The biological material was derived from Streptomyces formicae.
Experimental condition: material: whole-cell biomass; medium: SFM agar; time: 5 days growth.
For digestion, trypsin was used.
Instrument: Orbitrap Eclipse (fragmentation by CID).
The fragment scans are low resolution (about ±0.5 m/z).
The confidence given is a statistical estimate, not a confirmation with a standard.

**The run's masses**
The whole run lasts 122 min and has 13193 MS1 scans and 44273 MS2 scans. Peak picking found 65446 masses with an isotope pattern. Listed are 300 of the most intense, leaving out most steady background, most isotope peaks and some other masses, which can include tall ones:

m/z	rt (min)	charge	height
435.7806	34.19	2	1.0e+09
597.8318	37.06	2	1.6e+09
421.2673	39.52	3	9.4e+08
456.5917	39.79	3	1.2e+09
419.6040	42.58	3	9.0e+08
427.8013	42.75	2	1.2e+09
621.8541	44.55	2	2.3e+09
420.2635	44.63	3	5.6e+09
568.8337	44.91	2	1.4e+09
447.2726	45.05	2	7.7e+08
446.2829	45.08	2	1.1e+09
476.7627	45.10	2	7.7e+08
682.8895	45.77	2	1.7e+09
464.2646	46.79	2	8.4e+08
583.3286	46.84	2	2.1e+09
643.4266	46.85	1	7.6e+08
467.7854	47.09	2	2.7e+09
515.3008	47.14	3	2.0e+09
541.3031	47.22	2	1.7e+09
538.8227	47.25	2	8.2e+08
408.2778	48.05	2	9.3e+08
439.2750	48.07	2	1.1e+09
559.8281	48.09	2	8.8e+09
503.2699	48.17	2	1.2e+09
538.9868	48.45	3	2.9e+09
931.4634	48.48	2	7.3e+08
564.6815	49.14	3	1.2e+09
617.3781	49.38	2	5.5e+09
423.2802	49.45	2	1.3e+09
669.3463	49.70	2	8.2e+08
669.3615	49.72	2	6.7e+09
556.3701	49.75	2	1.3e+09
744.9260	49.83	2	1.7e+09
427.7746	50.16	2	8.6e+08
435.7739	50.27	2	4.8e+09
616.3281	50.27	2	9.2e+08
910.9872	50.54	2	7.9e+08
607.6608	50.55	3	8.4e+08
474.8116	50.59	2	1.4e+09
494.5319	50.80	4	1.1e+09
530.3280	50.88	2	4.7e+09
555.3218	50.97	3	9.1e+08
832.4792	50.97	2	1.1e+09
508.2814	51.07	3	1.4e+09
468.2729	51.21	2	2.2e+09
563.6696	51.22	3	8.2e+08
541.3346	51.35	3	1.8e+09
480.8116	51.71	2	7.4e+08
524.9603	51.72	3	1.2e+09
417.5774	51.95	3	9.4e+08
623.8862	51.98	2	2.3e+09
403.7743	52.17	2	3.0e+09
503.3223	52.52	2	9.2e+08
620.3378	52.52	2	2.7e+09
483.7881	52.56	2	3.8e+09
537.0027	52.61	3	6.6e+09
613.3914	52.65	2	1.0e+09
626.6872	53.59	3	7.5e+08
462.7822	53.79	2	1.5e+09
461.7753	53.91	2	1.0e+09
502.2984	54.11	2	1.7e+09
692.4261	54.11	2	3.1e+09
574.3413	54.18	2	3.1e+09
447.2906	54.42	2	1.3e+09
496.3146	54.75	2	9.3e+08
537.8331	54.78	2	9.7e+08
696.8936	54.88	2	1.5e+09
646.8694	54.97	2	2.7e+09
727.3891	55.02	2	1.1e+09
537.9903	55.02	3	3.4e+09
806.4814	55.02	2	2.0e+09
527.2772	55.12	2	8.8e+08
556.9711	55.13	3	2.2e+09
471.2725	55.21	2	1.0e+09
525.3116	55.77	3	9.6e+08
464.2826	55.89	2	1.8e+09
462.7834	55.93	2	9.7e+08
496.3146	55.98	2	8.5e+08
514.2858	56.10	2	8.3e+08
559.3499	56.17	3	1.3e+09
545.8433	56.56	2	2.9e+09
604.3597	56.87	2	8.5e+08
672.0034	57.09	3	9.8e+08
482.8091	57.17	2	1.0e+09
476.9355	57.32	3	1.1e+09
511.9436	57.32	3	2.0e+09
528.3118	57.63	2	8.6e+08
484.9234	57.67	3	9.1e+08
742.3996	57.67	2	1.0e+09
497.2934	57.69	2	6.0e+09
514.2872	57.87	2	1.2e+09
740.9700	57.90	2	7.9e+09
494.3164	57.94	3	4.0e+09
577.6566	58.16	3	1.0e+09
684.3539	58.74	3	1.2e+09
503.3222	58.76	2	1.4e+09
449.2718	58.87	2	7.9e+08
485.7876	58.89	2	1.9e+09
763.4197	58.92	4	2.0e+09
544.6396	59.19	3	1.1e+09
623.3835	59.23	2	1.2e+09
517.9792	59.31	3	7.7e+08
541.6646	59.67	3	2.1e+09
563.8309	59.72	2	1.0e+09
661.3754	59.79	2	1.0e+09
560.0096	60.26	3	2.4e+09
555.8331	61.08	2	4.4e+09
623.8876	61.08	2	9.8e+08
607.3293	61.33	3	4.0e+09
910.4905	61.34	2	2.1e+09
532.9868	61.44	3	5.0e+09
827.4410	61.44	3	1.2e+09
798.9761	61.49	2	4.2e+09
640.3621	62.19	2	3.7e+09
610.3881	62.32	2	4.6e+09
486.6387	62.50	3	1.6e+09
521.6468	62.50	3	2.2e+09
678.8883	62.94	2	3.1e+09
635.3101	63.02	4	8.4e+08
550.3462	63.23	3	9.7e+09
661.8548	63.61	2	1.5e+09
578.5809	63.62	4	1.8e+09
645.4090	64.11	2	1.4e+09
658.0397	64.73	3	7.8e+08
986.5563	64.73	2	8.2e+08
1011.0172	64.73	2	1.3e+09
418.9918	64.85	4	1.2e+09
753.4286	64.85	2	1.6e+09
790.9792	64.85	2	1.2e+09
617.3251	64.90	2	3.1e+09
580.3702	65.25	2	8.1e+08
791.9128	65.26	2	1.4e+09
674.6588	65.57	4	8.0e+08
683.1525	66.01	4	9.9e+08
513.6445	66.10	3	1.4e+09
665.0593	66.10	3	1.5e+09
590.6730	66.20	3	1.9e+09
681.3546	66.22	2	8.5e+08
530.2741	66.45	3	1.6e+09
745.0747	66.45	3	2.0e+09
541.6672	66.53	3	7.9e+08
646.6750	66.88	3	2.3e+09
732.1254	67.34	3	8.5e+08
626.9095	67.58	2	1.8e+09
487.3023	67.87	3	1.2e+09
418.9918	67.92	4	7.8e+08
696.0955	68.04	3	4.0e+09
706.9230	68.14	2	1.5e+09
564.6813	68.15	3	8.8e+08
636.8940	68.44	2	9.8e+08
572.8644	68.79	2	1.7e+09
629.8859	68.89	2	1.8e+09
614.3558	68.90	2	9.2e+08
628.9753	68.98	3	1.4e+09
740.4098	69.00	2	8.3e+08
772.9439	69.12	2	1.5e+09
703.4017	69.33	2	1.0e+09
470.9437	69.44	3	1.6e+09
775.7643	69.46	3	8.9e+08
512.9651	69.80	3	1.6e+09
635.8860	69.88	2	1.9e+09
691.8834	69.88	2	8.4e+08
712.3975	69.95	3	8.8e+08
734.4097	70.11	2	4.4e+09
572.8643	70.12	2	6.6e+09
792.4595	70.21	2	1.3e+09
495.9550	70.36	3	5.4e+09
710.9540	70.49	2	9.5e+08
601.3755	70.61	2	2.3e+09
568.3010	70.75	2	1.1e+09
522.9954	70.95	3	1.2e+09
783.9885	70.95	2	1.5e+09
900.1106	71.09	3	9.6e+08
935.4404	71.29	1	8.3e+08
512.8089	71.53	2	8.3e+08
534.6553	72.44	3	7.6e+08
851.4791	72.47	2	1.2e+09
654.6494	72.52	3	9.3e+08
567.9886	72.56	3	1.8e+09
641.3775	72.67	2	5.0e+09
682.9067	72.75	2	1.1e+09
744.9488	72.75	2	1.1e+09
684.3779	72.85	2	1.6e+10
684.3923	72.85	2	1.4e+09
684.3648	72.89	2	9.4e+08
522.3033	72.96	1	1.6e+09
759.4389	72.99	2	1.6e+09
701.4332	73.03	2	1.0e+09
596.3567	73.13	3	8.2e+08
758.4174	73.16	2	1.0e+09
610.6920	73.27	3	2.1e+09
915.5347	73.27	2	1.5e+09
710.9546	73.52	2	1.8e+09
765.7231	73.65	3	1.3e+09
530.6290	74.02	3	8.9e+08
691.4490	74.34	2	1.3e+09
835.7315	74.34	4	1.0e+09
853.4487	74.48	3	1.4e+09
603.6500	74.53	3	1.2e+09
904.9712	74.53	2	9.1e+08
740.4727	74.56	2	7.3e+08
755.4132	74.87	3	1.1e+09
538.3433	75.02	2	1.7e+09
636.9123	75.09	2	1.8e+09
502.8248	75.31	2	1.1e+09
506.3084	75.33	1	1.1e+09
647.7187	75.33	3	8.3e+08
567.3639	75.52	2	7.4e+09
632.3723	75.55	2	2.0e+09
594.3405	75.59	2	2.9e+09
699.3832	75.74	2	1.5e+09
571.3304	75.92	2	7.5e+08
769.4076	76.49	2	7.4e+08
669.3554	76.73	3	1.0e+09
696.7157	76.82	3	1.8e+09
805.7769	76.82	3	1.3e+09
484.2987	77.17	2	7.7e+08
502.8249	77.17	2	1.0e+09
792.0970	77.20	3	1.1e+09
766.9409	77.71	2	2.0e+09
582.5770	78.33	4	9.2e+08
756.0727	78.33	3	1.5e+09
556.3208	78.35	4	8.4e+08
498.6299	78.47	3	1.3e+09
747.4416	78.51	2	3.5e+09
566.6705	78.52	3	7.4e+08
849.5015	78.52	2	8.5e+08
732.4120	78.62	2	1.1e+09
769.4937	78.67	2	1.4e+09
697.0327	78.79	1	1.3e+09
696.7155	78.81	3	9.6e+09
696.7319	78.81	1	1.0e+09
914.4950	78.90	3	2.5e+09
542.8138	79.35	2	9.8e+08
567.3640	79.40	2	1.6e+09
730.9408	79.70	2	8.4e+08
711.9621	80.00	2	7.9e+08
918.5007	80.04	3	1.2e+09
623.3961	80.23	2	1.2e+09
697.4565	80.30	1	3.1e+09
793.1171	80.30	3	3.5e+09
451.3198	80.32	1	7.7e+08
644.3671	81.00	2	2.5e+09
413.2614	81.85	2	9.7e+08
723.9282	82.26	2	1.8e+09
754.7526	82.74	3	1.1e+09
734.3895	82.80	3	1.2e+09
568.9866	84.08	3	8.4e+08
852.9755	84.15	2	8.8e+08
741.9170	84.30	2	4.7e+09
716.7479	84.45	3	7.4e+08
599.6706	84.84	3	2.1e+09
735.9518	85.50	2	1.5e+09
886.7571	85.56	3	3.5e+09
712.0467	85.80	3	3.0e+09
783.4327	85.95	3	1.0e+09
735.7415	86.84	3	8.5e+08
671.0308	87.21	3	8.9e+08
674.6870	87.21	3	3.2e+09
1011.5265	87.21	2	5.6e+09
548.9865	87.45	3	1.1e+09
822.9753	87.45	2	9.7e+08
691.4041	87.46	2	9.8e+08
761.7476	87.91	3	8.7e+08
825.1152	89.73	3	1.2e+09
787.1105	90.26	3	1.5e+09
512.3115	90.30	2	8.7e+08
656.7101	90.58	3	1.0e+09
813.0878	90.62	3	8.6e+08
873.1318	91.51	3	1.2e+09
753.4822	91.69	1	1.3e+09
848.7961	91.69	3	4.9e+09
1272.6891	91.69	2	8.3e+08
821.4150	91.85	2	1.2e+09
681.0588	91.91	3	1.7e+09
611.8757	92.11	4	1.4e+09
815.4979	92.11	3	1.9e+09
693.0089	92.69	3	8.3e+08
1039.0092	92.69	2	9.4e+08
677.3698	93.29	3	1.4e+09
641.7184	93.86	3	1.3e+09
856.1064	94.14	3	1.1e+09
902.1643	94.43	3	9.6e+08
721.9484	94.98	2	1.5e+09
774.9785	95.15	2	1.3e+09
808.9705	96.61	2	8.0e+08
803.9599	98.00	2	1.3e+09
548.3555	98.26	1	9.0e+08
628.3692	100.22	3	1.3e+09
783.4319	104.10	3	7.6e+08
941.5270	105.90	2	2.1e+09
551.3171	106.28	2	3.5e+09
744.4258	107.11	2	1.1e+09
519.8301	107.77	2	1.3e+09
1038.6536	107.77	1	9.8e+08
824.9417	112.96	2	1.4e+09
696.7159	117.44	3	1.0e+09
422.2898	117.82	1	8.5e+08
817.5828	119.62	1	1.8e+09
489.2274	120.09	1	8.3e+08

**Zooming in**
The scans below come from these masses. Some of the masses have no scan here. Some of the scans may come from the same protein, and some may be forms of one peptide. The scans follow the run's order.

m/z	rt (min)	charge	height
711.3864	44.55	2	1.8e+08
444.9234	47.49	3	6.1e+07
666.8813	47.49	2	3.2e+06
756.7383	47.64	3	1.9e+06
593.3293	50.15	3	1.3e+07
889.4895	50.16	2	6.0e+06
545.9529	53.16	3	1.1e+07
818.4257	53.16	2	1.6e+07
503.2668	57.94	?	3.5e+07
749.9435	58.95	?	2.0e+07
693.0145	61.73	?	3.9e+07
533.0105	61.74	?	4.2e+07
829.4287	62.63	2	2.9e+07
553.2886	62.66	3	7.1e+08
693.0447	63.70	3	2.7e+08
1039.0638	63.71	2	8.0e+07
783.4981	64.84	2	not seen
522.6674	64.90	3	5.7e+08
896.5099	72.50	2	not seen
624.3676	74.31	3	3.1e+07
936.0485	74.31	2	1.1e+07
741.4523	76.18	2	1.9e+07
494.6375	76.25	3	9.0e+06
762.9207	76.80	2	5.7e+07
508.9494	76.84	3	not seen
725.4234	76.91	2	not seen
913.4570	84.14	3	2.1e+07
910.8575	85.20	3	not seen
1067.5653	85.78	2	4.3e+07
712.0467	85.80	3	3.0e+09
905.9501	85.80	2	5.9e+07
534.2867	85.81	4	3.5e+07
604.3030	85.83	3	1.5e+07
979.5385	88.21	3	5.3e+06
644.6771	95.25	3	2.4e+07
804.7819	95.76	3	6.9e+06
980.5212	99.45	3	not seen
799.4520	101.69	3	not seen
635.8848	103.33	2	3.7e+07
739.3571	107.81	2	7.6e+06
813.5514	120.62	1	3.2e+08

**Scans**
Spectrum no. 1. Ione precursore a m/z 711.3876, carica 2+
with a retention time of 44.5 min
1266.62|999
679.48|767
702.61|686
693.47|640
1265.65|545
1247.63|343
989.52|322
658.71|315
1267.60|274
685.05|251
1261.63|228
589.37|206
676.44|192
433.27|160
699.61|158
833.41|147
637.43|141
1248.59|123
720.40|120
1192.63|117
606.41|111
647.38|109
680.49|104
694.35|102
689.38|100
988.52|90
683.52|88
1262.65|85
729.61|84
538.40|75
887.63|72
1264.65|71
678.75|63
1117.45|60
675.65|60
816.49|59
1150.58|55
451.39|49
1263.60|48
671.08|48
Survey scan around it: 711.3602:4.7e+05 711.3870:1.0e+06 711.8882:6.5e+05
Proposed peptide: (+304.21)-QGVINATSGDR (confidence 0.99)
From: Forsythia cell detaching factor protein (KY5_6874c, A0A291QJY9)
Fragment annotation: 606.41 (y6); 720.40 (y7); 833.41 (y8); 989.52 (y10); 433.27 (b1); 589.37 (b3); 816.49 (b5); 887.63 (b6); 988.52 (b7); 1247.63 (b10); 702.61 (p-H2O^2+); 1248.59 (b10 13C)

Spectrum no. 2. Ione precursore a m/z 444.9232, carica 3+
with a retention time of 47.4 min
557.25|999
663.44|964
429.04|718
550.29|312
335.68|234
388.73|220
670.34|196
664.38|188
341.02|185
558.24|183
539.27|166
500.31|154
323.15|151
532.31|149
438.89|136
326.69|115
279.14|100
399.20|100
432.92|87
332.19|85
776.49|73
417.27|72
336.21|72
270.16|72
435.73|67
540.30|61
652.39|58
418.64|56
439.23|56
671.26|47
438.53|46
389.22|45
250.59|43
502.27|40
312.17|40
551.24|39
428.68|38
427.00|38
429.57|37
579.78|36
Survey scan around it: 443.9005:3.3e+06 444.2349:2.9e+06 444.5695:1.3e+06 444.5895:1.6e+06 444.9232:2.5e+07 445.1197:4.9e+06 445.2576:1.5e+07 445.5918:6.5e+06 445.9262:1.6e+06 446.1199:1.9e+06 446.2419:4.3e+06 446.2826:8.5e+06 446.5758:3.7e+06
Proposed peptide: (+304.21)-GTSLLGTSHR (confidence 0.99)
From: Phosphoserine aminotransferase (serC, A0A291QAX7)
Fragment annotation: 312.17 (y2); 399.20 (y3); 500.31 (y4); 250.59 (y4^2+); 557.25 (y5); 279.14 (y5^2+); 670.34 (y6); 335.68 (y6^2+); 435.73 (y8^2+); 550.29 (b3); 663.44 (b4); 332.19 (b4^2+); 776.49 (b5); 388.73 (b5^2+); 417.27 (b6^2+); 579.78 (b9^2+); 539.27 (y5-H2O); 270.16 (y5-H2O^2+); 652.39 (y6-H2O); 326.69 (y6-H2O^2+); 532.31 (b3-H2O); 502.27 (b8-H2O^2+); 438.89 (p-H2O^3+); 540.30 (y5-H2O 13C); 551.24 (b3 13C); 558.24 (y5 13C); 664.38 (b4 13C); 671.26 (y6 13C)

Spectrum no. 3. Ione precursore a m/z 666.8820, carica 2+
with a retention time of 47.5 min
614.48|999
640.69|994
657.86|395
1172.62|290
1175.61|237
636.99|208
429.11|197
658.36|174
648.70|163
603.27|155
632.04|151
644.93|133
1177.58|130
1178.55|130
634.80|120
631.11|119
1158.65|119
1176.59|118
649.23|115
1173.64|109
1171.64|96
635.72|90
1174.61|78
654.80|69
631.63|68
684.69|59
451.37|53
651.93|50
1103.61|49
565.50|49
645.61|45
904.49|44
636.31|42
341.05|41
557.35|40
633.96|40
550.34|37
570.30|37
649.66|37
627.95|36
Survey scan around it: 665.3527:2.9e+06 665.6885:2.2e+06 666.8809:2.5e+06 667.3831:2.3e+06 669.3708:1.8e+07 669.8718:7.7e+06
Proposed peptide: (+304.21)-GTSLLGTSHR (confidence 0.40)
From: Phosphoserine aminotransferase (serC, A0A291QAX7), if the peptide is right
Fragment annotation: 557.35 (y5); 550.34 (b3); 1158.65 (b9); 657.86 (p-H2O^2+)

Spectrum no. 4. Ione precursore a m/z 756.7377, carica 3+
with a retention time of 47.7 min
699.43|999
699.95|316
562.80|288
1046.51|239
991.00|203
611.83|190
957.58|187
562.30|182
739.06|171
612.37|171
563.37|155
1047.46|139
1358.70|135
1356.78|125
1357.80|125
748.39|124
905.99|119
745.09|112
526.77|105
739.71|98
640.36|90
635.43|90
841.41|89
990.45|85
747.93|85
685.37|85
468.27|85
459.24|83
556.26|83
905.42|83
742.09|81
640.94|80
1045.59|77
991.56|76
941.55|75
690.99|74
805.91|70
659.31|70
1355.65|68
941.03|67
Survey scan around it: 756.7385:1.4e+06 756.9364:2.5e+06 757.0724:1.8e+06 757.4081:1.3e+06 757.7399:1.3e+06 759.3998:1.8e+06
Proposed peptide: (+304.21)-HGQAPSVAAVGTTQAEAVNR (confidence 0.99)
From: Forsythia cell detaching factor protein (KY5_6874c, A0A291QJY9)
Fragment annotation: 459.24 (y4); 659.31 (y6); 1046.51 (y10); 526.77 (b8^2+); 562.80 (b9^2+); 611.83 (b10^2+); 640.36 (b11^2+); 690.99 (b12^2+); 805.91 (b14^2+); 841.41 (b15^2+); 941.03 (b17^2+); 991.00 (b18^2+); 635.43 (y13-H2O^2+)

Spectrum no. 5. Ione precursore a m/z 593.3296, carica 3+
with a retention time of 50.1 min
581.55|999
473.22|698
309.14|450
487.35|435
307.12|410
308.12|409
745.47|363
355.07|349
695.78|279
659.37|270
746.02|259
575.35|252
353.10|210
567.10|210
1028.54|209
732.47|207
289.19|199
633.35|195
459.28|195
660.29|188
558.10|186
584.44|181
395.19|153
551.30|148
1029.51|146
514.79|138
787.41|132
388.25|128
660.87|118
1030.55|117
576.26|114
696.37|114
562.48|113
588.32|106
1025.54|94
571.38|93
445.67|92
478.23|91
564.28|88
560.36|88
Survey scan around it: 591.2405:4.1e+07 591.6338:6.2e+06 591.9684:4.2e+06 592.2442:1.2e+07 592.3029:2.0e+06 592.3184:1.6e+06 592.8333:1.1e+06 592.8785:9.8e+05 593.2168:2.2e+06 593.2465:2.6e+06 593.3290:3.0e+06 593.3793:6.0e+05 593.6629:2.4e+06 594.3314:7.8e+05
Relative to scan 4, this peptide measures about 490.22 Da lighter. Recurring here: scan 4's y4 and y6. Moved by the same mass, divided by the ion's charge: that scan's b12^2+ to 445.67 (b7^2+ here), b14^2+ to 560.36 (b9^2+ here), b17^2+ to 695.78 (b12^2+ here), b18^2+ to 745.47 (b13^2+ here).
Proposed peptide: (+304.21)-SVAAVGTTQAEAVNR (confidence 0.99)
From: Forsythia cell detaching factor protein (KY5_6874c, A0A291QJY9)
Fragment annotation: 289.19 (y2); 388.25 (y3); 459.28 (y4); 588.32 (y5); 659.37 (y6); 787.41 (y7); 562.48 (b3); 633.35 (b4); 732.47 (b5); 445.67 (b7^2+); 560.36 (b9^2+); 695.78 (b12^2+); 745.47 (b13^2+); 1028.54 (y10-H2O); 514.79 (y10-H2O^2+); 564.28 (y11-H2O^2+); 473.22 (b2-H2O); 487.35 (b8-H2O^2+); 551.30 (b9-H2O^2+); 1029.51 (y10-H2O 13C)

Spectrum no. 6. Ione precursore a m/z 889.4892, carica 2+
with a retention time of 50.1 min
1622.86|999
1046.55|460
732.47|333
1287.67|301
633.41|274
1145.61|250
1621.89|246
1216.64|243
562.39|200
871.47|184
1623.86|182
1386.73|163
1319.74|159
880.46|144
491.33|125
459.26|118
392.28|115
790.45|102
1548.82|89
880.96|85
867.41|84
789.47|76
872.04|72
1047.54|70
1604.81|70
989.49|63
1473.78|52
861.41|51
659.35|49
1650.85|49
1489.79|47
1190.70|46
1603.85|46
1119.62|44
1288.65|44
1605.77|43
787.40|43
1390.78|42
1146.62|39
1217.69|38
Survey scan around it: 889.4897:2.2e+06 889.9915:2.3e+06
Same neutral mass as scan 5, in a different charge state and at about the same time. Recurring here: that scan's b3, b4, b5, y4, y6 and y7.
Proposed peptide: (+304.21)-SVAAVGTTQAEAVNR (confidence 0.99)
From: Forsythia cell detaching factor protein (KY5_6874c, A0A291QJY9)
Fragment annotation: 459.26 (y4); 659.35 (y6); 787.40 (y7); 989.49 (y9); 1046.55 (y10); 1145.61 (y11); 1216.64 (y12); 1287.67 (y13); 1386.73 (y14); 392.28 (b1); 491.33 (b2); 562.39 (b3); 633.41 (b4); 732.47 (b5); 789.47 (b6); 1119.62 (b9); 1190.70 (b10); 1319.74 (b11); 1390.78 (b12); 1489.79 (b13); 1603.85 (b14); 871.47 (y8-NH3); 880.46 (p-H2O^2+); 1047.54 (y10 13C); 1146.62 (y11 13C); 1217.69 (y12 13C); 1288.65 (y13 13C)

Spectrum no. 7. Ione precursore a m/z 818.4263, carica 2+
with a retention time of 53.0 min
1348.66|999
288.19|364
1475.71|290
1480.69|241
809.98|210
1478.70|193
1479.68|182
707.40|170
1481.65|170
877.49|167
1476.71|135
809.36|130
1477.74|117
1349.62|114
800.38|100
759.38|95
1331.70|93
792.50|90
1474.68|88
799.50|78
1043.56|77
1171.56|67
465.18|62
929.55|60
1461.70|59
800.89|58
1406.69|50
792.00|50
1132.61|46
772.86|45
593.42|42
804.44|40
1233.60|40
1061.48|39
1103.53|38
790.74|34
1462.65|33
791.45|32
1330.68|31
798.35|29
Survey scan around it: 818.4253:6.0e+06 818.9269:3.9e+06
Proposed peptide: (+304.21)-C(+57.02)QNLGPSATDLR (confidence 0.99)
From: Uncharacterized protein (KY5_3558c, A0A291QAN4)
Fragment annotation: 288.19 (y2); 759.38 (y7); 929.55 (y9); 1171.56 (y11); 593.42 (b2); 707.40 (b3); 877.49 (b5); 1061.48 (b7); 1132.61 (b8); 1233.60 (b9); 1348.66 (b10); 1461.70 (b11); 798.35 (y8-H2O); 799.50 (y8-NH3); 1330.68 (b10-H2O); 1331.70 (b10-NH3); 792.50 (a4); 809.36 (p-H2O^2+); 1349.62 (b10 13C); 1462.65 (b11 13C)

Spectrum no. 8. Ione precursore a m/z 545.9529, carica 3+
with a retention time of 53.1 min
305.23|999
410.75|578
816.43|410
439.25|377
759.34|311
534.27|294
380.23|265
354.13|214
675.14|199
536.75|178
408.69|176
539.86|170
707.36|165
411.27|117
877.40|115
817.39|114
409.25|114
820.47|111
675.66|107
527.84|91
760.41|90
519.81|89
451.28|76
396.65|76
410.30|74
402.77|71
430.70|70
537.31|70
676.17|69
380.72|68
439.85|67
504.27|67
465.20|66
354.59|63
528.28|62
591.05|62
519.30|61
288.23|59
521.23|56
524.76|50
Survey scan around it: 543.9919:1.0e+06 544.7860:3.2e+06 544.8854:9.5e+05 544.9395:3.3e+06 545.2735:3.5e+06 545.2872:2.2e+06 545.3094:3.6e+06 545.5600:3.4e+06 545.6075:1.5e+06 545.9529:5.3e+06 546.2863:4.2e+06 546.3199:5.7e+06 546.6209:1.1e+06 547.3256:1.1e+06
Same neutral mass as scan 7, in a different charge state and at about the same time. Recurring here: scan 7's b3, b5, y2 and y7.
Proposed peptide: (+304.21)-C(+57.02)QNLGPSATDLR (confidence 0.99)
From: Uncharacterized protein (KY5_3558c, A0A291QAN4)
Fragment annotation: 288.23 (y2); 504.27 (y4); 759.34 (y7); 380.23 (y7^2+); 816.43 (y8); 408.69 (y8^2+); 707.36 (b3); 820.47 (b4); 410.75 (b4^2+); 877.40 (b5); 439.25 (b5^2+); 675.14 (b10^2+); 760.41 (y7 13C); 817.39 (y8 13C)

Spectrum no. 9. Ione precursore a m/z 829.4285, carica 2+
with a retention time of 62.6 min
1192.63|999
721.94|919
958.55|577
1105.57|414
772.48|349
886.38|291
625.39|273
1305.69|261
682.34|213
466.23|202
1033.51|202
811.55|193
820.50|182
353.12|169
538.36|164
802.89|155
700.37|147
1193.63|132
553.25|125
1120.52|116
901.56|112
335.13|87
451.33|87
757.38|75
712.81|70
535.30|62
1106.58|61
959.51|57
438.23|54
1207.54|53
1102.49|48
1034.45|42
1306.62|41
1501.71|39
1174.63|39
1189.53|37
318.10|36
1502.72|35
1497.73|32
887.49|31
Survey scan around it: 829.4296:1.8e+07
Proposed peptide: SQHLSFGEFSSK(+304.21) (confidence 0.99)
From: Phosphoserine aminotransferase (serC, A0A291QAX7)
Fragment annotation: 451.33 (y1); 538.36 (y2); 625.39 (y3); 772.48 (y4); 901.56 (y5); 958.55 (y6); 1105.57 (y7); 1192.63 (y8); 1305.69 (y9); 721.94 (y10^2+); 353.12 (b3); 466.23 (b4); 553.25 (b5); 700.37 (b6); 757.38 (b7); 886.38 (b8); 1033.51 (b9); 1120.52 (b10); 1207.54 (b11); 1174.63 (y8-H2O); 712.81 (y10-H2O^2+); 335.13 (b3-H2O); 535.30 (b5-H2O); 682.34 (b6-H2O); 1102.49 (b10-H2O); 1189.53 (b11-H2O); 438.23 (a4); 820.50 (p-H2O^2+); 887.49 (b8 13C); 959.51 (y6 13C); 1034.45 (b9 13C); 1106.58 (y7 13C); 1193.63 (y8 13C); 1306.62 (y9 13C)

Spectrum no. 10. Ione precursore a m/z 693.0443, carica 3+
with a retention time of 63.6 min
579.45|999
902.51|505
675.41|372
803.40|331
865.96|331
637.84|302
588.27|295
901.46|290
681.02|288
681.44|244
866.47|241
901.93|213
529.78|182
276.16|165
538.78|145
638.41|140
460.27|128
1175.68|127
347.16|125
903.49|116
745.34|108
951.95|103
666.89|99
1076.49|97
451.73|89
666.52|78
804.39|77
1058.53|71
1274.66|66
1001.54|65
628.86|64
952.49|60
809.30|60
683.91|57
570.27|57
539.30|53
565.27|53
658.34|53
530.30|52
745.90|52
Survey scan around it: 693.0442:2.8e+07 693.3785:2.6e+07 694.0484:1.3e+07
Proposed peptide: (+304.21)-VGLDNDGTVVQSQIATR (confidence 0.99)
From: Forsythia cell detaching factor protein (KY5_6874c, A0A291QJY9)
Fragment annotation: 276.16 (y2); 347.16 (y3); 460.27 (y4); 675.41 (y6); 902.51 (y8); 451.73 (y8^2+); 1001.54 (y9); 1076.49 (b8); 538.78 (b8^2+); 1175.68 (b9); 745.34 (b12^2+); 865.96 (b14^2+); 901.93 (b15^2+); 951.95 (b16^2+); 570.27 (y5-H2O); 658.34 (y6-NH3); 1058.53 (b8-H2O); 529.78 (b8-H2O^2+); 579.45 (b9-H2O^2+); 588.27 (y5 or b9^2+); 637.84 (y12^2+ or b10^2+); 803.40 (y7 or b5); 903.49 (y8 13C)

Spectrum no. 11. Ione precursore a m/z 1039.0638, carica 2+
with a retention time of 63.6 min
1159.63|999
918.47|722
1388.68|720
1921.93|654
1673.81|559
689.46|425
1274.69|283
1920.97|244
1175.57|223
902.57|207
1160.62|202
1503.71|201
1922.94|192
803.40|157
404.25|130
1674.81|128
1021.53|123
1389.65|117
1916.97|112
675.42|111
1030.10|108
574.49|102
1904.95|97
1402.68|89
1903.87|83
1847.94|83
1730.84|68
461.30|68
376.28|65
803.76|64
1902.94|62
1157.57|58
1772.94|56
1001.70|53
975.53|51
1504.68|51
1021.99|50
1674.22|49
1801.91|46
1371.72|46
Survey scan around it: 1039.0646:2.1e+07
Same neutral mass as scan 10, at another charge and at about the same time. Shared peaks include scan 10's b9, y6, y8 and y9.
Proposed peptide: (+304.21)-VGLDNDGTVVQSQIATR (confidence 0.99)
From: Forsythia cell detaching factor protein (KY5_6874c, A0A291QJY9)
Fragment annotation: 675.42 (y6); 902.57 (y8); 1001.70 (y9); 1159.63 (y11); 1388.68 (y13); 1503.71 (y14); 1673.81 (y16); 404.25 (b1); 461.30 (b2); 574.49 (b3); 689.46 (b4); 918.47 (b6); 975.53 (b7); 1175.57 (b9); 1402.68 (b11); 1730.84 (b14); 1801.91 (b15); 1902.94 (b16); 1371.72 (y13-NH3); 1157.57 (b9-H2O); 376.28 (a1); 803.40 (y7 or b5); 1274.69 (y12 or b10); 1030.10 (p-H2O^2+); 1160.62 (y11 13C); 1389.65 (y13 13C); 1504.68 (y14 13C); 1903.87 (b16 13C)

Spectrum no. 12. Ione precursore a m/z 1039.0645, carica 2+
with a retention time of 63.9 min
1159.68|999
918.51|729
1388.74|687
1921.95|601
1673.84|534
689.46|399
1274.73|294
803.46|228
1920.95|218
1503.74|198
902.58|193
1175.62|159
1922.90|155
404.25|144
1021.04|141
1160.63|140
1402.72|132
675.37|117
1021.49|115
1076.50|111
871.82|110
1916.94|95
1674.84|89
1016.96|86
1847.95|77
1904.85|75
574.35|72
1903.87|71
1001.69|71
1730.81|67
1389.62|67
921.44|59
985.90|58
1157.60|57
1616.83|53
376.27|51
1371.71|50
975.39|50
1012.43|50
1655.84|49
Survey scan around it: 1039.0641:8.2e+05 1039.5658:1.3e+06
The same precursor as scan 11 and at about the same time. Shared peaks include scan 11's b14, y6, y8, y9, y11, y13, y14 and y16.
Proposed peptide: (+304.21)-VGLDNDGTVVQSQIATR (confidence 0.99)
From: Forsythia cell detaching factor protein (KY5_6874c, A0A291QJY9)
Fragment annotation: 675.37 (y6); 902.58 (y8); 1001.69 (y9); 1159.68 (y11); 1388.74 (y13); 1503.74 (y14); 1616.83 (y15); 1673.84 (y16); 404.25 (b1); 574.35 (b3); 689.46 (b4); 918.51 (b6); 975.39 (b7); 1076.50 (b8); 1175.62 (b9); 1402.72 (b11); 1730.81 (b14); 1371.71 (y13-NH3); 1655.84 (y16-H2O); 1157.60 (b9-H2O); 376.27 (a1); 803.46 (y7 or b5); 1274.73 (b10 or y12); 1160.63 (y11 13C); 1389.62 (y13 13C); 1674.84 (y16 13C)

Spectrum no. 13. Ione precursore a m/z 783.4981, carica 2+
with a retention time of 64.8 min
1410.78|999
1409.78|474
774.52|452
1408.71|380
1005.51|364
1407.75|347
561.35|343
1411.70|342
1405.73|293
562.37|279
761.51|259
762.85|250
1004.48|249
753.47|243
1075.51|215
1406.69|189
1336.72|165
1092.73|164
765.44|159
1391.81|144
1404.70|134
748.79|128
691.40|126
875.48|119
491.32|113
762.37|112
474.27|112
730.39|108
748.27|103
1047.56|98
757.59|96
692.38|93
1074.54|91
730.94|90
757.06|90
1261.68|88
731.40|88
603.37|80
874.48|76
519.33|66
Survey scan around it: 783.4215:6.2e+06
Proposed peptide: (+304.21)-K(+304.21)AQRWLR (confidence 0.50); (+304.21)-K(+304.21)LIEIGER (confidence 0.10)
Fragment annotation under the best match: 474.27 (y3); 1092.73 (b4); 1391.81 (b6); 1261.68 (b5-NH3); 774.52 (p-H2O^2+)

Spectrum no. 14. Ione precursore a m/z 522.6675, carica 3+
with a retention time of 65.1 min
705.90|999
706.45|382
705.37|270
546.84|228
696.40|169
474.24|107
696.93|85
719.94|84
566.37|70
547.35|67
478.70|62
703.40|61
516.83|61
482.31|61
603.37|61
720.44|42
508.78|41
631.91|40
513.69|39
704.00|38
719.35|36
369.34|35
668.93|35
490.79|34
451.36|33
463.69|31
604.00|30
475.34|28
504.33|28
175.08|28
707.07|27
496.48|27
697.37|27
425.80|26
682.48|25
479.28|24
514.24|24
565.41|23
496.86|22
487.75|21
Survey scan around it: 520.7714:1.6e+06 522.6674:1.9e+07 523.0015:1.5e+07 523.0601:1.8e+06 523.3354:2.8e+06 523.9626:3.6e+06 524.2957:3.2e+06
Proposed peptide: (+304.21)-K(+304.21)LIEIGER (confidence 0.99)
From: Forsythia cell detaching factor protein (KY5_6874c, A0A291QJY9)
Fragment annotation: 175.08 (y1); 474.24 (y4); 546.84 (b4^2+); 631.91 (b6^2+); 696.40 (b7^2+); 475.34 (y4 13C)

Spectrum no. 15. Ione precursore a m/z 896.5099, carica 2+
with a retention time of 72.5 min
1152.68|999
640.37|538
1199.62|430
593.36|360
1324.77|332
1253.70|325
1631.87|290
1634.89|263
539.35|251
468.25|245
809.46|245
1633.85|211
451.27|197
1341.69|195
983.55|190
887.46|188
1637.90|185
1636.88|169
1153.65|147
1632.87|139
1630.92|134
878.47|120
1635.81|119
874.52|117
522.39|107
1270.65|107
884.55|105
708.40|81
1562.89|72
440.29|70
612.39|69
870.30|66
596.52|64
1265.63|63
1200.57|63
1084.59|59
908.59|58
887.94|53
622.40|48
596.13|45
Proposed peptide: (+304.21)-YATPFVTDAAK(+304.21) (confidence 0.99)
From: Phosphoserine aminotransferase (serC, A0A291QAX7)
Fragment annotation: 451.27 (y1); 522.39 (y2); 593.36 (y3); 708.40 (y4); 809.46 (y5); 908.59 (y6); 1152.68 (y8); 1253.70 (y9); 1324.77 (y10); 468.25 (b1); 539.35 (b2); 640.37 (b3); 884.55 (b5); 983.55 (b6); 1084.59 (b7); 1199.62 (b8); 1270.65 (b9); 1341.69 (b10); 622.40 (b3-H2O); 440.29 (a1); 612.39 (a3); 887.46 (p-H2O^2+); 1153.65 (y8 13C); 1200.57 (b8 13C)

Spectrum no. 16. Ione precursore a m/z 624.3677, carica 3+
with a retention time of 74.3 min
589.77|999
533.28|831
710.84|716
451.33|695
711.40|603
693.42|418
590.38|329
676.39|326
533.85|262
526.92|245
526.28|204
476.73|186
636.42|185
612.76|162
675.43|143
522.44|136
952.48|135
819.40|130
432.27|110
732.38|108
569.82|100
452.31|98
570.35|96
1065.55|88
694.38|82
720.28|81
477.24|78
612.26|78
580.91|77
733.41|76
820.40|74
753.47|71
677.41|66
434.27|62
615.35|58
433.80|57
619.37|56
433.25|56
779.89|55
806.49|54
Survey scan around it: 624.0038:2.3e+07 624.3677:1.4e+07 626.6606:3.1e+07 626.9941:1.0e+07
Proposed peptide: (+304.21)-QVEYAGLLGNAK(+304.21) (confidence 0.98)
From: Thiamin ABC transporter, substrate-binding component (KY5_5798, A0A291QH25)
Fragment annotation: 451.33 (y1); 522.44 (y2); 636.42 (y3); 693.42 (y4); 720.28 (y11^2+); 952.48 (b6); 476.73 (b6^2+); 1065.55 (b7); 533.28 (b7^2+); 589.77 (b8^2+); 710.84 (b11^2+); 434.27 (y1-NH3); 619.37 (y3-NH3); 676.39 (y4-NH3); 580.91 (b8-H2O^2+); 675.43 (y4-H2O or b10^2+); 452.31 (y1 13C); 677.41 (y4-NH3 13C); 694.38 (y4 13C)

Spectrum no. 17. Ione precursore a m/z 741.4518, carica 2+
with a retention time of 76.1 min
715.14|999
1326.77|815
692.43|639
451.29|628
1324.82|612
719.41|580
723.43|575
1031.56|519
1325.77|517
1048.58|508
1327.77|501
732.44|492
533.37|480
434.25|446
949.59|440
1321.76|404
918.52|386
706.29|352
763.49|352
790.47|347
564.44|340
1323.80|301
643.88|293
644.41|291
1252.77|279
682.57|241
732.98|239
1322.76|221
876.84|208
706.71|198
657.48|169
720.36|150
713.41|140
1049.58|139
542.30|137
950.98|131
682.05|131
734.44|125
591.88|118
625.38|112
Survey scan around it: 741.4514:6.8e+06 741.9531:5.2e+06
Proposed peptide: (+304.21)-EVWAQLK(+304.21) (confidence 0.99)
From: FAD-dependent oxidoreductase (J4032_14190, A0ABY3WIW0)
Fragment annotation: 451.29 (y1); 564.44 (y2); 692.43 (y3); 763.49 (y4); 949.59 (y5); 1048.58 (y6); 434.25 (b1); 533.37 (b2); 719.41 (b3); 790.47 (b4); 918.52 (b5); 1031.56 (b6); 732.44 (p-H2O^2+); 720.36 (b3 13C); 1049.58 (y6 13C)

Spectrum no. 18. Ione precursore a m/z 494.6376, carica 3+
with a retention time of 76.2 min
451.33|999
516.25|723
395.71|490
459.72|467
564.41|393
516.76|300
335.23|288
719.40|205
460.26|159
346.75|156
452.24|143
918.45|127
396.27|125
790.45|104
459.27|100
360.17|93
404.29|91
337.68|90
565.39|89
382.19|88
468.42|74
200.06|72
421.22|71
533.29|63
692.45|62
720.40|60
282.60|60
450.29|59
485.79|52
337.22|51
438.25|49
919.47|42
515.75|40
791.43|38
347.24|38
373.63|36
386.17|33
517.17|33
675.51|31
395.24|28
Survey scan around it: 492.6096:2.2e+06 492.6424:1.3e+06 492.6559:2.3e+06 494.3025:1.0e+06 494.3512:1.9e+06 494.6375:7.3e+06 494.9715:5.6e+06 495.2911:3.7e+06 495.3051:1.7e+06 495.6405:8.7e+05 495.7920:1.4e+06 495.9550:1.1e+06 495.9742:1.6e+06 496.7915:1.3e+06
The same neutral mass as scan 17, at another charge and at about the same time. The peaks in common include that scan's b2, b3, b4, b5, y1, y2 and y3.
Proposed peptide: (+304.21)-EVWAQLK(+304.21) (confidence 0.98)
From: FAD-dependent oxidoreductase (J4032_14190, A0ABY3WIW0)
Fragment annotation: 451.33 (y1); 564.41 (y2); 282.60 (y2^2+); 692.45 (y3); 346.75 (y3^2+); 382.19 (y4^2+); 533.29 (b2); 719.40 (b3); 360.17 (b3^2+); 790.45 (b4); 395.71 (b4^2+); 918.45 (b5); 459.72 (b5^2+); 516.25 (b6^2+); 675.51 (y3-NH3); 452.24 (y1 13C); 565.39 (y2 13C); 720.40 (b3 13C); 791.43 (b4 13C); 919.47 (b5 13C)

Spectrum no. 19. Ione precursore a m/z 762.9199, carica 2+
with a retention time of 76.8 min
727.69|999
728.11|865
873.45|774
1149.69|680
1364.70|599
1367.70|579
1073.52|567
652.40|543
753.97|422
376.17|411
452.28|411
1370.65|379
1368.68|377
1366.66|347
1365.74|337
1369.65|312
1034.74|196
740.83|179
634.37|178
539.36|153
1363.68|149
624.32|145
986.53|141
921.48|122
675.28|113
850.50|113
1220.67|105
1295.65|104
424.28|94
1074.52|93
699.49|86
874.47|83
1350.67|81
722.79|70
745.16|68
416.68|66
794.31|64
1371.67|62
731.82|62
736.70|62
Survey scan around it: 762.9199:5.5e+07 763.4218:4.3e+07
Proposed peptide: (+304.21)-FSLPTAIDNSR (confidence 0.99)
From: Phosphoserine aminotransferase (serC, A0A291QAX7)
Fragment annotation: 376.17 (y3); 675.28 (y6); 873.45 (y8); 986.53 (y9); 1073.52 (y10); 452.28 (b1); 539.36 (b2); 652.40 (b3); 850.50 (b5); 921.48 (b6); 1034.74 (b7); 1149.69 (b8); 1350.67 (b10); 634.37 (b3-H2O); 424.28 (a1); 624.32 (a3); 753.97 (p-H2O^2+); 874.47 (y8 13C); 1074.52 (y10 13C)

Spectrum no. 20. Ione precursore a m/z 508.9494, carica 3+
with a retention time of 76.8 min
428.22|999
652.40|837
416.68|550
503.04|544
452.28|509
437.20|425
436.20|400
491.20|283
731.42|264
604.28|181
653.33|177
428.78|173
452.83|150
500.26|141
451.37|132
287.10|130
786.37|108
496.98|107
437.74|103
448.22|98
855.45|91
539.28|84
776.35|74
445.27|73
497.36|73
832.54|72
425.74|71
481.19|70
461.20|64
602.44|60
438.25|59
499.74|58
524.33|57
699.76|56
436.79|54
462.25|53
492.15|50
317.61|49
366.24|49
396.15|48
Same neutral mass as scan 19, in a different charge state and at about the same time. The peaks in common include scan 19's b1, b2 and b3.
Proposed peptide: (+304.21)-FSLPTAIDNSR (confidence 0.99)
From: Phosphoserine aminotransferase (serC, A0A291QAX7)
Fragment annotation: 491.20 (y4); 604.28 (y5); 776.35 (y7); 437.20 (y8^2+); 452.28 (b1); 539.28 (b2); 652.40 (b3); 425.74 (b5^2+); 461.20 (b6^2+); 855.45 (y8-H2O); 428.22 (y8-H2O^2+); 731.42 (b4-H2O); 832.54 (b5-H2O); 416.68 (b5-H2O^2+); 503.04 (p-H2O^3+); 492.15 (y4 13C); 653.33 (b3 13C)

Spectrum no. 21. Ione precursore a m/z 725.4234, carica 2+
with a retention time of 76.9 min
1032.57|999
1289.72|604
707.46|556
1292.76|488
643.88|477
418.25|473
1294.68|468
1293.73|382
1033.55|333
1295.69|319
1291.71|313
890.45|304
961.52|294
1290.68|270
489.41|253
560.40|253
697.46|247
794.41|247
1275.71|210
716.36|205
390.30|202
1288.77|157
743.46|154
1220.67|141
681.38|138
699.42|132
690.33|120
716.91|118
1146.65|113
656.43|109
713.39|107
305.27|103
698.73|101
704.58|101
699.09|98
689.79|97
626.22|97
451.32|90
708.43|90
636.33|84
Proposed peptide: (+304.21)-IAAFSPAAIER (confidence 0.99)
From: Phosphoserine aminotransferase (serC, A0A291QAX7)
Fragment annotation: 656.43 (y6); 743.46 (y7); 890.45 (y8); 961.52 (y9); 1032.57 (y10); 418.25 (b1); 489.41 (b2); 560.40 (b3); 707.46 (b4); 794.41 (b5); 1146.65 (b9); 1275.71 (b10); 390.30 (a1); 716.36 (p-H2O^2+); 708.43 (b4 13C)

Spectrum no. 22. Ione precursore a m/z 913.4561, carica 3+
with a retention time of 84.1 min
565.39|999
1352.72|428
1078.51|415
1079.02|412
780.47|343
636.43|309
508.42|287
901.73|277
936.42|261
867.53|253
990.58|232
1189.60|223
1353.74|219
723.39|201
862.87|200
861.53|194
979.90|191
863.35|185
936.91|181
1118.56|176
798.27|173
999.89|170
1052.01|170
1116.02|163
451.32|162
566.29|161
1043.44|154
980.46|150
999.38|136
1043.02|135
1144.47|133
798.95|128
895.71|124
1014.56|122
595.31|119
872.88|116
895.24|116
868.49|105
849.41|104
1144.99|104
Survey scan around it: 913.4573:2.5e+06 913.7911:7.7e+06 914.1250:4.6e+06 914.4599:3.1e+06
Proposed peptide: (+304.21)-VVDGWEQAYNEEFSGSAGGK(+304.21) (confidence 0.99)
From: Thiamin ABC transporter, substrate-binding component (KY5_5798, A0A291QH25)
Fragment annotation: 451.32 (y1); 508.42 (y2); 565.39 (y3); 636.43 (y4); 723.39 (y5); 780.47 (y6); 867.53 (y7); 1014.56 (y8); 861.53 (b5); 990.58 (b6); 1189.60 (b8); 1352.72 (b9); 798.27 (b11^2+); 862.87 (b12^2+); 936.42 (b13^2+); 979.90 (b14^2+); 1116.02 (b18^2+); 1144.47 (b19^2+); 849.41 (y7-H2O); 1043.02 (b16-H2O^2+); 1078.51 (b17-H2O^2+); 1052.01 (b16^2+ or y17-H2O^2+); 1118.56 (b7 or y18^2+); 566.29 (y3 13C); 868.49 (y7 13C); 1353.74 (b9 13C)

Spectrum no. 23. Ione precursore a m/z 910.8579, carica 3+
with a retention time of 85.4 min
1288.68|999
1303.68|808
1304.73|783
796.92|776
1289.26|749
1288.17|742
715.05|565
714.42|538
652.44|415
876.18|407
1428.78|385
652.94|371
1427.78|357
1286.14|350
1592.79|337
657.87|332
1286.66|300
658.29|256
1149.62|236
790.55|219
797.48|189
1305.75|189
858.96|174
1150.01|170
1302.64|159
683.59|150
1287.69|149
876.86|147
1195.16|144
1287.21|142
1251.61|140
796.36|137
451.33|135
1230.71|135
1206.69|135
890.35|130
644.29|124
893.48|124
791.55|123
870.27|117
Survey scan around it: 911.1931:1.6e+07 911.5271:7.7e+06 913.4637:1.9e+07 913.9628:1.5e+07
Proposed peptide: (+304.21)-EGVREPLTQLPGPQQIVQLAPR (confidence 0.90)
From: Forsythia cell detaching factor protein (KY5_6874c, A0A291QJY9)
Fragment annotation: 796.36 (y7); 1149.62 (y10); 1206.69 (y11); 1303.68 (y12); 652.44 (y12^2+); 657.87 (b9^2+); 1427.78 (b10); 1195.16 (b19^2+); 714.42 (b10^2+ or y19^3+); 1286.66 (a9 or y12-NH3); 1304.73 (y12 13C); 1428.78 (b10 13C)

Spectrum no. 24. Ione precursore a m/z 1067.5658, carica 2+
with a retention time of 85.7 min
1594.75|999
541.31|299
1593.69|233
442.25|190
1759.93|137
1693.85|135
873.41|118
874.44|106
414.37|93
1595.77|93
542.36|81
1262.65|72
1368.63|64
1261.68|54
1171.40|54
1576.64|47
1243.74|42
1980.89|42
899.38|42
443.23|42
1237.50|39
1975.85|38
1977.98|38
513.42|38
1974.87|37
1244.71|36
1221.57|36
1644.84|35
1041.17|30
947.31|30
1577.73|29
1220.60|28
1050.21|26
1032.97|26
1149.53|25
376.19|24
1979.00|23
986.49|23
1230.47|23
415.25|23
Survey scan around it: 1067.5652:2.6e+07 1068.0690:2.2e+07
Against scan 19, this peptide measures about 609.29 Da heavier. The peaks in common include that scan's y3, y8 and y9. Shifted by that mass: scan 19's b3 to 1261.68 (b8 here).
Proposed peptide: (+304.21)-HVPEFFSLPTAIDNSR (confidence 0.90)
From: Phosphoserine aminotransferase (serC, A0A291QAX7)
Fragment annotation: 376.19 (y3); 873.41 (y8); 986.49 (y9); 1220.60 (y11); 1593.69 (y14); 442.25 (b1); 541.31 (b2); 1261.68 (b8); 1243.74 (b8-H2O); 414.37 (a1); 513.42 (a2); 443.23 (b1 13C); 542.36 (b2 13C); 1244.71 (b8-H2O 13C)

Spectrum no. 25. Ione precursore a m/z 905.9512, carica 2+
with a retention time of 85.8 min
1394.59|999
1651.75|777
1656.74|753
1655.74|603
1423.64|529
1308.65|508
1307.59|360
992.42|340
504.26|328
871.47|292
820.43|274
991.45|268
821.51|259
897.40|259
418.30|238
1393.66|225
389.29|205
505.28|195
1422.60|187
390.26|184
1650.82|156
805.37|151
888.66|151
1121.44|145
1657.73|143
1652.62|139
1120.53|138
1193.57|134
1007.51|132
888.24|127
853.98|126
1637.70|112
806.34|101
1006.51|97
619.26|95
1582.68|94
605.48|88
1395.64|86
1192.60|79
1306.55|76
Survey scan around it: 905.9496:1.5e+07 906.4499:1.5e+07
Proposed peptide: (+304.21)-ISWEWGEDDTLR (confidence 0.99)
From: SyrP-like protein (KY5_0490c, A0A291Q1X4)
Fragment annotation: 389.29 (y3); 504.26 (y4); 619.26 (y5); 805.37 (y7); 991.45 (y8); 1120.53 (y9); 1306.55 (y10); 1393.66 (y11); 418.30 (b1); 505.28 (b2); 820.43 (b4); 1006.51 (b5); 1192.60 (b7); 1307.59 (b8); 1422.60 (b9); 806.34 (y7 13C)

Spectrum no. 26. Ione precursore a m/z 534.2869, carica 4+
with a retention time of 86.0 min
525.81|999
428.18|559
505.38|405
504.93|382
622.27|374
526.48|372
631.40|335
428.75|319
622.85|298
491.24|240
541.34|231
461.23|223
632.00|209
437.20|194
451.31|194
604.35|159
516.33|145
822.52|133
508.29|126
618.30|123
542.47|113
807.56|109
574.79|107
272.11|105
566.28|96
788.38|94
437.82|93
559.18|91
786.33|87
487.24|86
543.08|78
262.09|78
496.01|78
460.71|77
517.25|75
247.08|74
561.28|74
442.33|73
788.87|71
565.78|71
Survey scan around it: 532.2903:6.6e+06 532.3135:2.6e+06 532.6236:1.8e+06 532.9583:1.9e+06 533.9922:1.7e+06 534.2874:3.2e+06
Compared with scan 20, the neutral mass is about 609.29 Da heavier. Recurring here: scan 20's y4, y5 and y8^2+.
Proposed peptide: (+304.21)-HVPEFFSLPTAIDNSR (confidence 0.90)
From: Phosphoserine aminotransferase (serC, A0A291QAX7)
Fragment annotation: 262.09 (y2); 491.24 (y4); 604.35 (y5); 437.20 (y8^2+); 442.33 (b1); 541.34 (b2); 574.79 (b7^2+); 631.40 (b8^2+); 822.52 (b12^2+); 622.27 (b8-H2O^2+)

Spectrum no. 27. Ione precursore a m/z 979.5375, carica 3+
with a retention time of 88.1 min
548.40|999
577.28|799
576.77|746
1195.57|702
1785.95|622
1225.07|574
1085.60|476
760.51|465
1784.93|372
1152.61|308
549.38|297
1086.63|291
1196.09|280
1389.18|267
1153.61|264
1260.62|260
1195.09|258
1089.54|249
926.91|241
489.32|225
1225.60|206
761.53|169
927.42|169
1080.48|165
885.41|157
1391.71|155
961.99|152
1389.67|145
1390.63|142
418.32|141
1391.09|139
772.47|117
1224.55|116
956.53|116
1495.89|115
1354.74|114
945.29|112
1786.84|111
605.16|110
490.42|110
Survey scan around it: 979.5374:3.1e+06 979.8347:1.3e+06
Proposed peptide: (+304.21)-LAPWLAEPTVISSDPGTHPDPK(+304.21) (confidence 0.99)
From: Phosphoserine aminotransferase (serC, A0A291QAX7)
Fragment annotation: 548.40 (y2); 760.51 (y4); 1152.61 (y8); 577.28 (y8^2+); 926.91 (y15^2+); 1225.07 (y20^2+); 1260.62 (y21^2+); 418.32 (b1); 489.32 (b2); 772.47 (b4); 885.41 (b5); 956.53 (b6); 1085.60 (b7); 1495.89 (b11); 1784.93 (b14); 1089.54 (b18^2+); 1195.57 (b20^2+); 1354.74 (y10 or a10); 549.38 (y2 13C); 761.53 (y4 13C); 1086.63 (b7 13C); 1153.61 (y8 13C)

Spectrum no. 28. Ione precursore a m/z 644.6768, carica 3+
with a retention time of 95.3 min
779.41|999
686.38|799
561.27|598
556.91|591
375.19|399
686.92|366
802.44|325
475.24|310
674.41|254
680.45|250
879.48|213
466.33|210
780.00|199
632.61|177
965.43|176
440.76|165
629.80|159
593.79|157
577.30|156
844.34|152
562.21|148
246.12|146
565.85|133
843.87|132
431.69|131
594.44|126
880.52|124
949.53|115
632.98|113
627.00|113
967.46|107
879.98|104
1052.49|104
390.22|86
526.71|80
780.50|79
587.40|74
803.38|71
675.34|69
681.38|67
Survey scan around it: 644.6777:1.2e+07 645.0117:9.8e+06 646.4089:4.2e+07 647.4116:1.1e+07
Proposed peptide: (+304.21)-DFIVTSYQLWEAR (confidence 0.99)
From: Indole-3-glycerol phosphate synthase (trpC, A0A291Q6C1)
Fragment annotation: 246.12 (y2); 375.19 (y3); 561.27 (y4); 674.41 (y5); 802.44 (y6); 965.43 (y7); 1052.49 (y8); 526.71 (y8^2+); 577.30 (y9^2+); 627.00 (y10^2+); 680.45 (b3); 390.22 (b4^2+); 440.76 (b5^2+); 967.46 (b6); 565.85 (b7^2+); 629.80 (b8^2+); 686.38 (b9^2+); 844.34 (b11^2+); 879.48 (b12^2+); 949.53 (b6-H2O); 475.24 (b6-H2O^2+); 556.91 (b7-H2O^2+); 779.41 (b4 or b10^2+); 562.21 (y4 13C); 675.34 (y5 13C); 681.38 (b3 13C); 803.38 (y6 13C)

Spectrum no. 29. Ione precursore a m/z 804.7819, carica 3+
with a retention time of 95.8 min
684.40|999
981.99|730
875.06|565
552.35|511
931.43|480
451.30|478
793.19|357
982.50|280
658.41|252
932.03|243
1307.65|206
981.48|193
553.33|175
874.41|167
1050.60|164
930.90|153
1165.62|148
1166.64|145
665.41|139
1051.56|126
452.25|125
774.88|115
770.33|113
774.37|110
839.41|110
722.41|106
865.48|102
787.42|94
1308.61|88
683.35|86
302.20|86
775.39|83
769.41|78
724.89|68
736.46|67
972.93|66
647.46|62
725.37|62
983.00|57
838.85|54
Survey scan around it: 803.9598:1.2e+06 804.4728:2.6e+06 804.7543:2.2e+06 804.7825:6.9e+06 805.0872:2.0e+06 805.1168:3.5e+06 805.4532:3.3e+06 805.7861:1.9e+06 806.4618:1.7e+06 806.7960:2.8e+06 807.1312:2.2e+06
Proposed peptide: (+304.21)-VAM(+15.99)FPAIDPADVEALTK(+304.21) (confidence 0.99)
From: Phosphoserine aminotransferase (serC, A0A291QAX7)
Fragment annotation: 451.30 (y1); 552.35 (y2); 665.41 (y3); 736.46 (y4); 865.48 (y5); 769.41 (b4); 1050.60 (b7); 1165.62 (b8); 724.89 (b11^2+); 774.88 (b12^2+); 839.41 (b13^2+); 874.41 (b14^2+); 931.43 (b15^2+); 981.99 (b16^2+); 647.46 (y3-H2O); 658.41 (b10-H2O^2+); 452.25 (y1 13C); 553.33 (y2 13C); 1051.56 (b7 13C)

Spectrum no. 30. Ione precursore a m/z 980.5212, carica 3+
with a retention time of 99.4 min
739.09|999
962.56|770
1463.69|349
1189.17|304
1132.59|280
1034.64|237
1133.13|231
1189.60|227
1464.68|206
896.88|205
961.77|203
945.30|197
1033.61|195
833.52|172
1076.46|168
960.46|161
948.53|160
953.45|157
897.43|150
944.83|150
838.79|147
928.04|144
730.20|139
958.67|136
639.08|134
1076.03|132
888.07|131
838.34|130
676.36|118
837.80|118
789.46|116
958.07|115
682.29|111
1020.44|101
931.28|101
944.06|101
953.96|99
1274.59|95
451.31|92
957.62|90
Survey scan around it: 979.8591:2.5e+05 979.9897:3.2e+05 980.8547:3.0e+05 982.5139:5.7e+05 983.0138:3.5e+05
Proposed peptide: (+304.21)-VREGVGNLFSLPEGYEVILGNGGSTA (confidence 0.90)
From: Phosphoserine aminotransferase (serC, A0A291QAX7)
Fragment annotation: 676.36 (y8); 789.46 (y9); 1463.69 (y15); 639.08 (b9^2+); 682.29 (b10^2+); 739.09 (b11^2+); 1076.46 (b17^2+); 1132.59 (b18^2+); 1189.17 (b19^2+); 1274.59 (b21^2+); 1464.68 (y15 13C)

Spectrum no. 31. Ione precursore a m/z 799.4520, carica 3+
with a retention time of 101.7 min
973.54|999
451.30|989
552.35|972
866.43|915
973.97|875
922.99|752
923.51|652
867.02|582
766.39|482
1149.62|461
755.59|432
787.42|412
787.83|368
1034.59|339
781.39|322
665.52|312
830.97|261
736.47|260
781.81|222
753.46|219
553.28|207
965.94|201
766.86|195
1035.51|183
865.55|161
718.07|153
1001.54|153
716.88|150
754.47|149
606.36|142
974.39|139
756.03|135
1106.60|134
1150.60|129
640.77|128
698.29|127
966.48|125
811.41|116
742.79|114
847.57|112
Relative to scan 29, this peptide measures about 15.99 Da lighter. Shared peaks include scan 29's y1, y2, y3, y4 and y5. Moved by the same mass, divided by the ion's charge: scan 29's b4 to 753.46, b7 to 1034.59, b8 to 1149.62, b11^2+ to 716.88, b12^2+ to 766.39.
Proposed peptide: (+304.21)-VAMFPAIDPADVEALTK(+304.21) (confidence 0.99)
From: Phosphoserine aminotransferase (serC, A0A291QAX7)
Fragment annotation: 451.30 (y1); 552.35 (y2); 665.52 (y3); 736.47 (y4); 865.55 (y5); 606.36 (b3); 753.46 (b4); 1034.59 (b7); 1149.62 (b8); 716.88 (b11^2+); 766.39 (b12^2+); 830.97 (b13^2+); 866.43 (b14^2+); 922.99 (b15^2+); 973.54 (b16^2+); 847.57 (y5-H2O); 553.28 (y2 13C); 1035.51 (b7 13C)

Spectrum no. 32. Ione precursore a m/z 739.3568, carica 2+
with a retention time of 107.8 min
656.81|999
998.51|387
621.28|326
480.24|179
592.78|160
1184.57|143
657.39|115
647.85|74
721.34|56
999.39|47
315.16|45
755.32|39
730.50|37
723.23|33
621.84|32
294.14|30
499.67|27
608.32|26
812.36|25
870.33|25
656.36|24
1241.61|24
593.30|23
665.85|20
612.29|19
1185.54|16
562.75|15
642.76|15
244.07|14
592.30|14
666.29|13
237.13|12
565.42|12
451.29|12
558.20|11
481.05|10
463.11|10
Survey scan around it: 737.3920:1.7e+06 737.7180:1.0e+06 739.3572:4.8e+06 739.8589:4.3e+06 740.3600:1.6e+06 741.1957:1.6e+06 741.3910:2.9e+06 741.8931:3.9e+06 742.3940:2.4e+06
Proposed peptide: (+304.21)-DSTFGWWGAF (confidence 0.99)
From: Forsythia cell detaching factor protein (KY5_6874c, A0A291QJY9)
Fragment annotation: 237.13 (y2); 294.14 (y3); 480.24 (y4); 723.23 (y6); 870.33 (y7); 608.32 (b3); 755.32 (b4); 812.36 (b5); 998.51 (b6); 1184.57 (b7); 1241.61 (b8); 730.50 (p-H2O^2+); 481.05 (y4 13C); 999.39 (b6 13C); 1185.54 (b7 13C)

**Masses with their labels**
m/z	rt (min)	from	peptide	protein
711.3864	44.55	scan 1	(+304.21)-QGVINATSGDR	Forsythia cell detaching factor protein (A0A291QJY9)
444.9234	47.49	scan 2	(+304.21)-GTSLLGTSHR	serC
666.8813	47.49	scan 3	(+304.21)-GTSLLGTSHR (only a guess)	serC, if the peptide is right
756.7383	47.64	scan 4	(+304.21)-HGQAPSVAAVGTTQAEAVNR	Forsythia cell detaching factor protein (A0A291QJY9)
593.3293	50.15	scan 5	(+304.21)-SVAAVGTTQAEAVNR	Forsythia cell detaching factor protein (A0A291QJY9)
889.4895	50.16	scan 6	(+304.21)-SVAAVGTTQAEAVNR	Forsythia cell detaching factor protein (A0A291QJY9)
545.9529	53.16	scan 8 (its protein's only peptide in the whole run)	(+304.21)-C(+57.02)QNLGPSATDLR	Uncharacterized protein (A0A291QAN4) (rests on one peptide)
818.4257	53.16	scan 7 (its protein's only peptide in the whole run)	(+304.21)-C(+57.02)QNLGPSATDLR	Uncharacterized protein (A0A291QAN4) (rests on one peptide)
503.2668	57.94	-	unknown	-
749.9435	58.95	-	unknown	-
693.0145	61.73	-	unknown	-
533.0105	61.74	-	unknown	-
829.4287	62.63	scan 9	SQHLSFGEFSSK(+304.21)	serC
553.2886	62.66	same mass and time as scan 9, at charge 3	SQHLSFGEFSSK(+304.21)	serC
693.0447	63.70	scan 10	(+304.21)-VGLDNDGTVVQSQIATR	Forsythia cell detaching factor protein (A0A291QJY9)
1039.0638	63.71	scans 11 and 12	(+304.21)-VGLDNDGTVVQSQIATR	Forsythia cell detaching factor protein (A0A291QJY9)
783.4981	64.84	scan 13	(+304.21)-K(+304.21)AQRWLR (only a guess)	-
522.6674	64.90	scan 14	(+304.21)-K(+304.21)LIEIGER	Forsythia cell detaching factor protein (A0A291QJY9)
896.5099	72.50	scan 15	(+304.21)-YATPFVTDAAK(+304.21)	serC
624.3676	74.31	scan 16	(+304.21)-QVEYAGLLGNAK(+304.21)	Thiamin ABC transporter, substrate-binding component (A0A291QH25)
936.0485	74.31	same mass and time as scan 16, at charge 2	(+304.21)-QVEYAGLLGNAK(+304.21)	Thiamin ABC transporter, substrate-binding component (A0A291QH25)
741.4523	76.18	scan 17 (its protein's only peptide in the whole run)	(+304.21)-EVWAQLK(+304.21)	FAD-dependent oxidoreductase (A0ABY3WIW0) (rests on one peptide)
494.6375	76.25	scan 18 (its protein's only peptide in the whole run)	(+304.21)-EVWAQLK(+304.21)	FAD-dependent oxidoreductase (A0ABY3WIW0) (rests on one peptide)
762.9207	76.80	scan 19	(+304.21)-FSLPTAIDNSR	serC
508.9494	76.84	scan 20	(+304.21)-FSLPTAIDNSR	serC
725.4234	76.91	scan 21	(+304.21)-IAAFSPAAIER	serC
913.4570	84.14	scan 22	(+304.21)-VVDGWEQAYNEEFSGSAGGK(+304.21)	Thiamin ABC transporter, substrate-binding component (A0A291QH25)
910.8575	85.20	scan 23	(+304.21)-EGVREPLTQLPGPQQIVQLAPR	Forsythia cell detaching factor protein (A0A291QJY9)
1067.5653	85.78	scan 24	(+304.21)-HVPEFFSLPTAIDNSR	serC
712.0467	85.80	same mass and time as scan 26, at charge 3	(+304.21)-HVPEFFSLPTAIDNSR	serC
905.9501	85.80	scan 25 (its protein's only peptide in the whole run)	(+304.21)-ISWEWGEDDTLR	SyrP-like protein (A0A291Q1X4) (rests on one peptide)
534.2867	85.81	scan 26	(+304.21)-HVPEFFSLPTAIDNSR	serC
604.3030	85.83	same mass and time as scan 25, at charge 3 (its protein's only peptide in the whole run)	(+304.21)-ISWEWGEDDTLR	SyrP-like protein (A0A291Q1X4) (rests on one peptide)
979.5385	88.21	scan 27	(+304.21)-LAPWLAEPTVISSDPGTHPDPK(+304.21)	serC
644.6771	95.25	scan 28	(+304.21)-DFIVTSYQLWEAR	trpC
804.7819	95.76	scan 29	(+304.21)-VAM(+15.99)FPAIDPADVEALTK(+304.21)	serC
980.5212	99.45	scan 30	(+304.21)-VREGVGNLFSLPEGYEVILGNGGSTA	serC
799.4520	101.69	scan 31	(+304.21)-VAMFPAIDPADVEALTK(+304.21)	serC
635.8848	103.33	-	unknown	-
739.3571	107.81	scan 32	(+304.21)-DSTFGWWGAF	Forsythia cell detaching factor protein (A0A291QJY9)
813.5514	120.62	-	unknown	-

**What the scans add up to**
- Scans 1, 4, 5, 6, 10, 11, 12, 14, 23 and 32: 7 peptides of Forsythia cell detaching factor protein (KY5_6874c, A0A291QJY9). These scans cover residues 25-34, 211-230, 256-277, 305-315, 413-429 and 520-527 of its 543 residues.
- Scans 2, 9, 15, 19, 20, 21, 24, 26, 27, 29, 30 and 31: 9 peptides of Phosphoserine aminotransferase (serC, A0A291QAX7). These scans cover residues 36-45, 56-81, 95-106, 113-134, 206-216, 226-241, 293-303 and 347-363 of its 372 residues. Scan 3 may belong here too.
- Scans 16 and 22: 2 peptides of Thiamin ABC transporter, substrate-binding component (KY5_5798, A0A291QH25). These scans cover residues 214-233 and 275-286 of its 361 residues.